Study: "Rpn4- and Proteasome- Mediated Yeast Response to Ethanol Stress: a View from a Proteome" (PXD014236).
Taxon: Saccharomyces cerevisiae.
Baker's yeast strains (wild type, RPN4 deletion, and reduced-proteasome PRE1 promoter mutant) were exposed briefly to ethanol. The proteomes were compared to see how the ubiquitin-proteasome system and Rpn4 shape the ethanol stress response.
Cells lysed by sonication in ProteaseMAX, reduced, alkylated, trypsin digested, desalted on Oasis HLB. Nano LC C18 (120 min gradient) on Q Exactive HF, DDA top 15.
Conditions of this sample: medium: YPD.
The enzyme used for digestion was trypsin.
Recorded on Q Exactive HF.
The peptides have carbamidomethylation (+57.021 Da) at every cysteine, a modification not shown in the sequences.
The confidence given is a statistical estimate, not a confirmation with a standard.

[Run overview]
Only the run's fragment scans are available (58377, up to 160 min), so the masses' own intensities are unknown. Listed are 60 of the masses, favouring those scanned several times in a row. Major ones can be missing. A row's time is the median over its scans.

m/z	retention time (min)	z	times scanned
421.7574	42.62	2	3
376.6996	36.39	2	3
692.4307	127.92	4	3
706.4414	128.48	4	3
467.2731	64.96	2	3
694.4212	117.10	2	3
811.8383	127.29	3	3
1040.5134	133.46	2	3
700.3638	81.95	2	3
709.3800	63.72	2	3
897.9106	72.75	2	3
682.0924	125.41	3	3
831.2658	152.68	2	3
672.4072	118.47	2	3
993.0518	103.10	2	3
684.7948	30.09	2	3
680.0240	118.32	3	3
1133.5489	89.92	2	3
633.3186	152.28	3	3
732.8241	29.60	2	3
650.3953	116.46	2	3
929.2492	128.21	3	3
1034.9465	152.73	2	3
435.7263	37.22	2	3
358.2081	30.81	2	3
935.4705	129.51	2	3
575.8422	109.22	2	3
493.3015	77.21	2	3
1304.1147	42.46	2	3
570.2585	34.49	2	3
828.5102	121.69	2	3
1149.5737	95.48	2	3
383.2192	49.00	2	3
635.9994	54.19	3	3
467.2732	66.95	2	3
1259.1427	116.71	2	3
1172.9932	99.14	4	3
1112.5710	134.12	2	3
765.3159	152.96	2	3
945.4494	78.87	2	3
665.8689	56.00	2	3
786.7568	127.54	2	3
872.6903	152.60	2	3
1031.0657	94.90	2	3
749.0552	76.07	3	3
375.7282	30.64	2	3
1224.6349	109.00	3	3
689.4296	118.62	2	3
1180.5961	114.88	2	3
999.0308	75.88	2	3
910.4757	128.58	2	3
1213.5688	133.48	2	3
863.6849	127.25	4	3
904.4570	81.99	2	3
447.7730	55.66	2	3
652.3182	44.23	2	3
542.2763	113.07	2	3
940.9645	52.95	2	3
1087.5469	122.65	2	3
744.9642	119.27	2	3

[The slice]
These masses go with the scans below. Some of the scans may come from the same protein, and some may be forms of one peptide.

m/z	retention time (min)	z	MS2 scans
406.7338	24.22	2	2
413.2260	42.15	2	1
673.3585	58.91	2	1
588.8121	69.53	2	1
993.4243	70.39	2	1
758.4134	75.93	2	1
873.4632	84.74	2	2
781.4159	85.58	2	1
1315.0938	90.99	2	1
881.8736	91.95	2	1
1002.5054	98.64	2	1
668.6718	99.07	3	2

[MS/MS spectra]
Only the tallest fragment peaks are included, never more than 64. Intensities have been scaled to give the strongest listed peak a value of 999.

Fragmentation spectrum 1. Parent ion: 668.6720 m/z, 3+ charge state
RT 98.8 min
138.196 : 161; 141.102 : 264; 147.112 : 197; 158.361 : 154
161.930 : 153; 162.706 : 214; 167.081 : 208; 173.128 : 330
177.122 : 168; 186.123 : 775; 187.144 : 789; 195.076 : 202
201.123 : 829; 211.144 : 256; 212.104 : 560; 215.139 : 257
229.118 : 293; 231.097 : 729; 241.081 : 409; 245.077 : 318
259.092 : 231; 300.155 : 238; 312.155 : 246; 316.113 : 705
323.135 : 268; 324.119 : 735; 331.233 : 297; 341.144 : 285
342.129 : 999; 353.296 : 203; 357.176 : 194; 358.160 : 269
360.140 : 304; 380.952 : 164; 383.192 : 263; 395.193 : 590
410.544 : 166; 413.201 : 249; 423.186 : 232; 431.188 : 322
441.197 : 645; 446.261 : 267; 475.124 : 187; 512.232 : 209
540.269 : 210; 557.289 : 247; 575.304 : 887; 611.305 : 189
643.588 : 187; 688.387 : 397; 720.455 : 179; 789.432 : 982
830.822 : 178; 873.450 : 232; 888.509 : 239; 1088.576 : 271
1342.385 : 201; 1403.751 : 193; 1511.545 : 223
Fragment annotation: 147.112 [y1 +K], 331.233 [y3 +AL], 446.261 [y4 +D], 575.304 [y5 +E], 688.387 [y6 +I], 789.432 [y7 +T], 888.509 [y8 +V], 1088.576 [y10 +AE], 873.450 [y16^2], 259.092 [b2 +EE], 360.140 [b3 +T], 557.289 [y5-18], 241.081 [b2-18], 342.129 [b3-18], 441.197 [b4-18], 540.269 [b5-18], 231.097 [a2], 300.155 [internal AEV], 316.113 [internal EDA], 357.176 [internal VEQ], 358.160 [internal IED]
Top candidate: EETVVEQTAEVTIEDALK, probability 0.99

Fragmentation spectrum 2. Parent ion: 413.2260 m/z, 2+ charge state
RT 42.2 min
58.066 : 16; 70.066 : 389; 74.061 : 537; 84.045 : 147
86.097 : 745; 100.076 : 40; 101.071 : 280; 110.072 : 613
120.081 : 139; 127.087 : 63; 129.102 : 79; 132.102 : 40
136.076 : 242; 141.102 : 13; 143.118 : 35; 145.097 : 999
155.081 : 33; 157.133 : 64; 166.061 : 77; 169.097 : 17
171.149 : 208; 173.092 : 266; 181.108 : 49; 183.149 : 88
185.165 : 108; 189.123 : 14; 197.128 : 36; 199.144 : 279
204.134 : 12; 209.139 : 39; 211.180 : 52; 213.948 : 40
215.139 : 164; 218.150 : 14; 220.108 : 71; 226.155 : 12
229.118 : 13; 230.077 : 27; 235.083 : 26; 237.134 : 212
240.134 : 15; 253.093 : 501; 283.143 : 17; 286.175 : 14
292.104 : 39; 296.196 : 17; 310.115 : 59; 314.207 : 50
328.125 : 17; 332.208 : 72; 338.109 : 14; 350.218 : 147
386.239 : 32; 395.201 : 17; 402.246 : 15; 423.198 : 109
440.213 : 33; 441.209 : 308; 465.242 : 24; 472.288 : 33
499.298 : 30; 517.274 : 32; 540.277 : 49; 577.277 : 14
Fragment annotation: 132.102 [y1 +L], 189.123 [y2 +G], 441.209 [y4 +HD], 540.277 [y5 +V], 173.092 [b2 +TA], 286.175 [b3 +L], 423.198 [y4-18], 155.081 [b2-18], 74.061 [a1], 145.097 [a2], 209.139 [internal VH-28], 237.134 [internal VH], 253.093 [internal HD], 310.115 [internal HDG], 350.218 [internal LVH], 465.242 [internal LVHD], 86.097 [immonium L/I], 110.072 [immonium H]
Top candidate: TALVHDGL, probability 0.50

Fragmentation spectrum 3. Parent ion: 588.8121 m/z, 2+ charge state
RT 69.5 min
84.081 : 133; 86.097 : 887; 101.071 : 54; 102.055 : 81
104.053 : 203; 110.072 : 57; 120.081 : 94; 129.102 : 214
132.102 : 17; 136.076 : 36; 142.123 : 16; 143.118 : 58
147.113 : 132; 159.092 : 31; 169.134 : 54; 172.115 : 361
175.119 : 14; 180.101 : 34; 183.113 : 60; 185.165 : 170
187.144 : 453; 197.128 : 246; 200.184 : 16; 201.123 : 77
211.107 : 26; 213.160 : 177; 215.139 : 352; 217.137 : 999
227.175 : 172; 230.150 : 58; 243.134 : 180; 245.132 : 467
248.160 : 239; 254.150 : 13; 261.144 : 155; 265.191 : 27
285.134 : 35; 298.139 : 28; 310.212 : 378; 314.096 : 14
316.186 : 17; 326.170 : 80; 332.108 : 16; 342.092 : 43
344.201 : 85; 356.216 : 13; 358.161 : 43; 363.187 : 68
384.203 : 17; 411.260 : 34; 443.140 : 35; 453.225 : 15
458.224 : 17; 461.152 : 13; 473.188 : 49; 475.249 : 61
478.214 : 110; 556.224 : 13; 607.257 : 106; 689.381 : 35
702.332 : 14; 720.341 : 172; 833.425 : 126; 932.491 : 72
Fragment annotation: 147.113 [y1 +K], 248.160 [y2 +T], 363.187 [y3 +D], 478.214 [y4 +D], 607.257 [y5 +E], 720.341 [y6 +L], 833.425 [y7 +L], 932.491 [y8 +V], 245.132 [b2 +ML], 344.201 [b3 +V], 129.102 [y1-18], 230.150 [y2-18], 702.332 [y6-18], 217.137 [a2], 185.165 [internal LV-28], 213.160 [internal LV], 215.139 [internal LE-28], 227.175 [internal LL], 243.134 [internal LE], 314.096 [internal DDT-18], 332.108 [internal DDT], 356.216 [internal LLE], 358.161 [internal LED], 461.152 [internal EDDT], 473.188 [internal LEDD], 84.081 [immonium K-17], 86.097 [immonium L/I], 102.055 [immonium E], 104.053 [immonium M]
Top candidate: MLVLLEDDTK, probability 0.99

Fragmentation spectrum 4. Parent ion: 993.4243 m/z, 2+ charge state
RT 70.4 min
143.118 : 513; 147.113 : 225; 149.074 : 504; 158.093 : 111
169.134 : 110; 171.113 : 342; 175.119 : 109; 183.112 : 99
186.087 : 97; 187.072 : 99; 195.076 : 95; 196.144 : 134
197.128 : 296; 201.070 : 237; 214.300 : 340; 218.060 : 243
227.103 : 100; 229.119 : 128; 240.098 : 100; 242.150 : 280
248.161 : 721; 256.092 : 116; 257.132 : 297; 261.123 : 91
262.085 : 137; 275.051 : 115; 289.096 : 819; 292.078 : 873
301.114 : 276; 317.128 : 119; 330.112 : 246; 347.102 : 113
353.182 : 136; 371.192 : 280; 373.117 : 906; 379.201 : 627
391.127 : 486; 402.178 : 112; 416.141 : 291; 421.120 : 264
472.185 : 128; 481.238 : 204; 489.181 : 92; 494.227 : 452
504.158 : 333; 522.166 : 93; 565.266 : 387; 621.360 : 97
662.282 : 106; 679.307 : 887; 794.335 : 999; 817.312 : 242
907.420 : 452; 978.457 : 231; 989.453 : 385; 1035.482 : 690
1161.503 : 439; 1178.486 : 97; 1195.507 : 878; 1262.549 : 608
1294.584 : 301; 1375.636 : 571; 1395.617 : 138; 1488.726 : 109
Fragment annotation: 147.113 [y1 +K], 248.161 [y2 +T], 379.201 [y3 +M], 494.227 [y4 +D], 565.266 [y5 +A], 679.307 [y6 +N], 794.335 [y7 +D], 907.420 [y8 +I], 978.457 [y9 +A], 1035.482 [y10 +G], 1195.507 [y11 +C], 1294.584 [y12 +V], 1395.617 [y13 +T], 171.113 [b2 +GI], 662.282 [y6-17], 1178.486 [y11-17], 143.118 [a2], 158.093 [internal NA-28], 186.087 [internal NA], 187.072 [internal AD], 218.060 [internal CG], 229.119 [internal ID], 242.150 [internal GAI], 289.096 [internal CGA], 292.078 [internal MC], 301.114 [internal DNA], 317.128 [internal VCG], 373.117 [internal CET-18], 391.127 [internal CET], 402.178 [internal CGAI], 416.141 [internal DNAD], 421.120 [internal MCE], 522.166 [internal MCET]
Top candidate: GIMCETVCGAIDNADMTK, probability 0.99

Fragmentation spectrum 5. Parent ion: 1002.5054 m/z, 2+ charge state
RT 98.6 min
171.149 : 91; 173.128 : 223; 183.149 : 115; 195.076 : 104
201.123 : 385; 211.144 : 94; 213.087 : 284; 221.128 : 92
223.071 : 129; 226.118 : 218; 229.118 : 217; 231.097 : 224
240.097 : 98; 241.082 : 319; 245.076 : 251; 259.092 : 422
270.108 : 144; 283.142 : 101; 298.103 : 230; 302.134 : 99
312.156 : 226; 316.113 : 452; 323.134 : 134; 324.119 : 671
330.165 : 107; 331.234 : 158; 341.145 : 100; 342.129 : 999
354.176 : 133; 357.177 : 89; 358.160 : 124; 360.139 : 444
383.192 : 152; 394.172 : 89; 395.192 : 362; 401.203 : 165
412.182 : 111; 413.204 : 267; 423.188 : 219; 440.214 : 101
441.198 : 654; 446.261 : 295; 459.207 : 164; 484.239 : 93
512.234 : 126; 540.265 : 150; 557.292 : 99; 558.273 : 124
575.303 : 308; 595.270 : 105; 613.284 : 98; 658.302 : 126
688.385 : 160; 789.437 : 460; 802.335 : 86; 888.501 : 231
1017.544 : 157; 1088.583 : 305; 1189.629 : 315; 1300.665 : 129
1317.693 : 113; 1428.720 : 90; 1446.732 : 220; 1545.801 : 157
Same neutral mass as scan 1, in a different charge state and at about the same time. The peaks in common include that scan's b3, y3, y4, y5, y6, y7, y8 and y10.
Fragment annotation: 331.234 [y3 +ALK], 446.261 [y4 +D], 575.303 [y5 +E], 688.385 [y6 +I], 789.437 [y7 +T], 888.501 [y8 +V], 1017.544 [y9 +E], 1088.583 [y10 +A], 1189.629 [y11 +T], 1317.693 [y12 +Q], 1446.732 [y13 +E], 1545.801 [y14 +V], 259.092 [b2 +EE], 360.139 [b3 +T], 459.207 [b4 +V], 558.273 [b5 +V], 557.292 [y5-18], 1300.665 [y12-17], 1428.720 [y13-18], 241.082 [b2-18], 342.129 [b3-18], 441.198 [b4-18], 540.265 [b5-18], 231.097 [a2], 173.128 [internal TV-28], 201.123 [internal TV], 229.118 [internal VE], 245.076 [internal ED], 298.103 [internal EDA-18], 302.134 [internal TAE], 312.156 [internal ETV-18], 316.113 [internal EDA], 330.165 [internal ETV], 357.177 [internal VEQ], 358.160 [internal IED], 401.203 [internal TAEV]
Top candidate: EETVVEQTAEVTIEDALK, probability 0.99

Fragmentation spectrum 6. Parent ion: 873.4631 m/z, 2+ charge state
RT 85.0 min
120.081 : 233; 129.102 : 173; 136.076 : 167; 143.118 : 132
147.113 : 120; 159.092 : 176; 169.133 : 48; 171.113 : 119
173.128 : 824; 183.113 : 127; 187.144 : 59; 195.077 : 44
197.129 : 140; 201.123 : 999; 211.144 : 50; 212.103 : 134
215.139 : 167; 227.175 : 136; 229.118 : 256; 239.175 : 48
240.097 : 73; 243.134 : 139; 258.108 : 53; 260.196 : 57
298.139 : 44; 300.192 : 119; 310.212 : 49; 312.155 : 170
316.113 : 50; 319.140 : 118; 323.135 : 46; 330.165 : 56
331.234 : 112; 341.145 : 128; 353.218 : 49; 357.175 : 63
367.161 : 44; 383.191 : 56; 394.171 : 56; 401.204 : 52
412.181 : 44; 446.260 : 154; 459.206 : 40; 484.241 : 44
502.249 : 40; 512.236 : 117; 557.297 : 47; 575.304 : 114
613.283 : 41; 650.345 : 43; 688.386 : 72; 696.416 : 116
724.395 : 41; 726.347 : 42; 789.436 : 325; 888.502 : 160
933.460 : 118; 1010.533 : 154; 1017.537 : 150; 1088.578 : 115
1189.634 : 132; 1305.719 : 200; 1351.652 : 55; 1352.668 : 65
Relative to scan 1, the neutral mass is about 258.08 Da lighter. The peaks in common include scan 1's y1, y3, y4, y5, y6, y7, y8 and y10.
Fragment annotation: 147.113 [y1 +K], 260.196 [y2 +L], 331.234 [y3 +A], 446.260 [y4 +D], 575.304 [y5 +E], 688.386 [y6 +I], 789.436 [y7 +T], 888.502 [y8 +V], 1017.537 [y9 +E], 1088.578 [y10 +A], 1189.634 [y11 +T], 201.123 [b2 +TV], 300.192 [b3 +V], 557.297 [b5 +EQ], 129.102 [y1-18], 650.345 [y12-18^2], 183.113 [b2-18], 173.128 [a2], 187.144 [internal TI-28], 197.129 [internal TI-18], 215.139 [internal TI], 229.118 [internal VE], 240.097 [internal EQ-18], 243.134 [internal IE], 258.108 [internal EQ], 312.155 [internal EVT-18], 316.113 [internal EDA], 330.165 [internal EVT], 357.175 [internal VEQ], 401.204 [internal TAEV], 459.206 [internal TIED]
Top candidate: TVVEQTAEVTIEDALK, probability 0.99

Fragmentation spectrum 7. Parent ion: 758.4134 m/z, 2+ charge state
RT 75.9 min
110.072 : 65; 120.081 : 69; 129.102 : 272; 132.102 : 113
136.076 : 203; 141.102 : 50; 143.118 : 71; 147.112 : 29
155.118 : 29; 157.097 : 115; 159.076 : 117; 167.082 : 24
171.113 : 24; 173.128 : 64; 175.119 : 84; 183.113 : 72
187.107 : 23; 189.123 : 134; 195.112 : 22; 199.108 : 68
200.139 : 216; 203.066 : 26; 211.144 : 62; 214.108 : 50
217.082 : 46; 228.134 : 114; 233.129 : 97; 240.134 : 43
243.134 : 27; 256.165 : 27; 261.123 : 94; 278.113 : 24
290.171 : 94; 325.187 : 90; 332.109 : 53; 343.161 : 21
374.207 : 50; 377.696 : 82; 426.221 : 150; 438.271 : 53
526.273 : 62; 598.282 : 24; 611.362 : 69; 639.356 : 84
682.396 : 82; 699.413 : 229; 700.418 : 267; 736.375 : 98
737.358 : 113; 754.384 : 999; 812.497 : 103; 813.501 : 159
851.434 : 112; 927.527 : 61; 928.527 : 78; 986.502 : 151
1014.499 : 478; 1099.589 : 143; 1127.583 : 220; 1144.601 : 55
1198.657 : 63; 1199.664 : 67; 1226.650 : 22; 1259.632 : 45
Fragment annotation: 132.102 [y1 +I], 189.123 [y2 +G], 290.171 [y3 +T], 526.273 [b5], 639.356 [b6 +I], 754.384 [b7 +D], 377.696 [b7^2], 851.434 [b8 +P], 426.221 [b8^2], 1014.499 [b9 +Y], 1127.583 [b10 +L], 1226.650 [b11 +V], 171.113 [y2-18], 736.375 [b7-18], 737.358 [b7-17], 611.362 [a6], 986.502 [a9], 1099.589 [a10], 1198.657 [a11], 159.076 [internal AS], 200.139 [internal NI-28], 228.134 [internal NI], 233.129 [internal PY-28], 261.123 [internal PY], 343.161 [internal NID], 374.207 [internal PYL], 598.282 [internal PASNID], 136.076 [immonium Y], 1199.664 [a11 M+1]
Top candidate: RPASNIDPYLVTGI, probability 0.99

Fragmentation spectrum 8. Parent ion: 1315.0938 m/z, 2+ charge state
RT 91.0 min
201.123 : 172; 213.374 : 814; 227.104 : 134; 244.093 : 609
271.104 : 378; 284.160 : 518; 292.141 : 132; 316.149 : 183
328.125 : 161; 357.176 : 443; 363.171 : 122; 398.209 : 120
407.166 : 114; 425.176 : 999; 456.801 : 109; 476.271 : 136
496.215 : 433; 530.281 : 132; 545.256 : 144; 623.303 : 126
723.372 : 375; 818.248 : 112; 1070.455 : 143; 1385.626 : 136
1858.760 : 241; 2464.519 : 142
Fragment annotation: 271.104 [y2 +HD], 328.125 [y3 +G], 425.176 [y4 +P], 496.215 [y5 +A], 1070.455 [y11], 1858.760 [y17], 530.281 [b5], 407.166 [y4-18], 284.160 [b3-18], 201.123 [internal SI], 227.104 [internal PE], 244.093 [internal DQ], 292.141 [internal PGH], 316.149 [internal SID], 357.176 [internal IDQ]
Top candidate: ITSIDQLPEWNFDGSSTNQAPGHD, probability 0.90

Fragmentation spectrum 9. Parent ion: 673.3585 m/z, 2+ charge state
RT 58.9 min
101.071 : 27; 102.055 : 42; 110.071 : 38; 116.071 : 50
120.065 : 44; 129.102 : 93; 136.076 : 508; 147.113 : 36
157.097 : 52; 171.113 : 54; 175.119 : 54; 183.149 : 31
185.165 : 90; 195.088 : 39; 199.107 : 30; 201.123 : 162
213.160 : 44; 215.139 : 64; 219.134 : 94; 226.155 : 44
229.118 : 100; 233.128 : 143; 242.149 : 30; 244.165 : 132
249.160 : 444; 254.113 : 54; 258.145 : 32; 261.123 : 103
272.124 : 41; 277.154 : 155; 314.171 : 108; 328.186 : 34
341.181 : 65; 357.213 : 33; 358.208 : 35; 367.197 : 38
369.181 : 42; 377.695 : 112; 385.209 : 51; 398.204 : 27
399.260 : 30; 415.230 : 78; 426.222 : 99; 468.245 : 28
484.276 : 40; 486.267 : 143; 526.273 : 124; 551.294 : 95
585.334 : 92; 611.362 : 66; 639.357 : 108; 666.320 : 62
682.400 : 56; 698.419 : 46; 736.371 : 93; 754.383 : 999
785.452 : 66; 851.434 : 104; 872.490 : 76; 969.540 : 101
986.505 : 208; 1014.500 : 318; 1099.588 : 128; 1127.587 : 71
Compared with scan 7, the neutral mass is about 170.11 Da lighter. Shared peaks include that scan's b5, b6, b7, b7^2, b8, b8^2, b9 and b10. Shifted by that mass: scan 7's y3 to 120.065 (y1 here).
Fragment annotation: 120.065 [y1 +T], 219.134 [y2 +V], 526.273 [b5], 639.357 [b6 +I], 754.383 [b7 +D], 377.695 [b7^2], 851.434 [b8 +P], 426.222 [b8^2], 1014.500 [b9 +Y], 1127.587 [b10 +L], 102.055 [y1-18], 201.123 [y2-18], 736.371 [b7-18], 369.181 [b7-17^2], 611.362 [a6], 986.505 [a9], 1099.588 [a10], 185.165 [internal LV-28], 213.160 [internal LV], 229.118 [internal ID], 233.128 [internal PY-28], 249.160 [internal YL-28], 261.123 [internal PY], 277.154 [internal YL], 136.076 [immonium Y]
Top candidate: RPASNIDPYLVT, probability 0.99

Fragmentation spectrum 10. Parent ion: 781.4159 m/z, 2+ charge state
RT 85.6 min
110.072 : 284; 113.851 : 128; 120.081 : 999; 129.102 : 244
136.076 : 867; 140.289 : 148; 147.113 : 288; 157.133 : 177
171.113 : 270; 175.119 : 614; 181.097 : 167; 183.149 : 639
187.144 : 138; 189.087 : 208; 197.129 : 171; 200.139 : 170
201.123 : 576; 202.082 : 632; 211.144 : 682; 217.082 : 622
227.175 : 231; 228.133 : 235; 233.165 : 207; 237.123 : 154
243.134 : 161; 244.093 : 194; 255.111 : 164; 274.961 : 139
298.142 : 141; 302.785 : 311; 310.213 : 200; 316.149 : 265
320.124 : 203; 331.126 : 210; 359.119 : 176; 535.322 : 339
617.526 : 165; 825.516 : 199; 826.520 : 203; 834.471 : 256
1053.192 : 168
Fragment annotation: no ion series assigned
Top candidate: no peptide assigned

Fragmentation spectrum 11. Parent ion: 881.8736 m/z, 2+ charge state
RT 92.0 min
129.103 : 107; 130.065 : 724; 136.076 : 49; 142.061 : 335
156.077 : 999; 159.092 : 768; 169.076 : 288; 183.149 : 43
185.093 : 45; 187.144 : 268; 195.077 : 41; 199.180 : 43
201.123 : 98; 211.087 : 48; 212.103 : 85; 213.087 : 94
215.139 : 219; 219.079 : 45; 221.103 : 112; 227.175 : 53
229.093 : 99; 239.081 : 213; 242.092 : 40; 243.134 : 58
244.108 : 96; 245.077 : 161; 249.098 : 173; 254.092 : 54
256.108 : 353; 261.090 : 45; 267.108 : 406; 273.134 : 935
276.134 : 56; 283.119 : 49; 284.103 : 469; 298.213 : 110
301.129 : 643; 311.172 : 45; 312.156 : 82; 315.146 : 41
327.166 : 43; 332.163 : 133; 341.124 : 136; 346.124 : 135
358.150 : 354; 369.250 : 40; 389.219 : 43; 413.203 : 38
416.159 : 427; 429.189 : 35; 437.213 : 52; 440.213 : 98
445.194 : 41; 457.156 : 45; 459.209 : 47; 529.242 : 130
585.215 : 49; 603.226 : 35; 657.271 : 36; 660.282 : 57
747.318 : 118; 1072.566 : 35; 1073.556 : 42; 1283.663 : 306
Fragment annotation: 156.077 [y1 +H], 416.159 [y3 +ME], 529.242 [y4 +I], 660.282 [y5 +M], 747.318 [y6 +S], 301.129 [b2 +NW], 358.150 [b3 +G], 429.189 [b4 +A], 267.108 [y2-18], 283.119 [b2-18], 284.103 [b2-17], 341.124 [b3-17], 273.134 [a2], 201.123 [internal LS], 215.139 [internal EL-28], 219.079 [internal SM], 243.134 [internal EL], 244.108 [internal WG], 245.077 [internal DE], 261.090 [internal ME], 315.146 [internal WGA], 332.163 [internal LSM], 346.124 [internal ETD], 445.194 [internal DELS], 459.209 [internal TDEL], 159.092 [immonium W]
Top candidate: NWGAETDELSMIMEH, probability 0.99

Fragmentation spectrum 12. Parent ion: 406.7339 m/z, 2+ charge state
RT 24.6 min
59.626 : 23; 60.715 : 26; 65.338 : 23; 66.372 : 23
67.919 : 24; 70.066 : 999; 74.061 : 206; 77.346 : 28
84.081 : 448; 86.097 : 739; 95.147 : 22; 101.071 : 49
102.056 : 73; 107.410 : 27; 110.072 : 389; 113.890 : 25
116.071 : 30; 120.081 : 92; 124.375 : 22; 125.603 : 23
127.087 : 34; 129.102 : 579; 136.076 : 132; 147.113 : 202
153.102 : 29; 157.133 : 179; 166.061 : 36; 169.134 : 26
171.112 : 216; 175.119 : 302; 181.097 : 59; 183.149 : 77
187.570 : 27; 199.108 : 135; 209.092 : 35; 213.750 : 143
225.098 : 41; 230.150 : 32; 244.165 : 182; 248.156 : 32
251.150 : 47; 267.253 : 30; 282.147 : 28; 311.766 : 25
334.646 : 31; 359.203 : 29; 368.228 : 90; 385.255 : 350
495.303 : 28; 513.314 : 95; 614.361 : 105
Fragment annotation: 175.119 [y1 +R], 385.255 [y3 +PI], 513.314 [y4 +Q], 614.361 [y5 +T], 199.108 [b2 +TP], 368.228 [y3-17], 495.303 [y4-18], 181.097 [b2-18], 282.147 [b3-18], 74.061 [a1], 171.112 [a2], 70.066 [immonium P], 86.097 [immonium L/I], 101.071 [immonium Q]
Top candidate: TPTQPIR, probability 0.95

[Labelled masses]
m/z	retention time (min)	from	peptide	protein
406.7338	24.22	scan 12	TPTQPIR	MOT2
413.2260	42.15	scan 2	TALVHDGL (only a guess)	RPS12, if the peptide is right
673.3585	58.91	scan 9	RPASNIDPYLVT	GLN1
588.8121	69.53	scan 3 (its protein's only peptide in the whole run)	MLVLLEDDTK	YML108W (rests on one peptide)
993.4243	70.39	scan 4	GIMCETVCGAIDNADMTK	GLN1
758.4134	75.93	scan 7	RPASNIDPYLVTGI	GLN1
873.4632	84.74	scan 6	TVVEQTAEVTIEDALK	RPS12
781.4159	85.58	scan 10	unknown	-
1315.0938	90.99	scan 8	ITSIDQLPEWNFDGSSTNQAPGHD	GLN1
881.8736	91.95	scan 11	NWGAETDELSMIMEH	RPS12
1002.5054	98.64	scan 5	EETVVEQTAEVTIEDALK	RPS12
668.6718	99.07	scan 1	EETVVEQTAEVTIEDALK	RPS12

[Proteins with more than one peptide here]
- Scans 1, 5, 6 and 11: 3 peptides of Small ribosomal subunit protein eS12 (RPS12, P48589). These scans cover residues 12-29 and 125-139 of its 143 residues. Scan 2 may belong here too.
- Scans 4, 7, 8 and 9: 4 peptides of Glutamine synthetase (GLN1, P32288). These scans cover residues 48-71 and 334-363 of its 370 residues.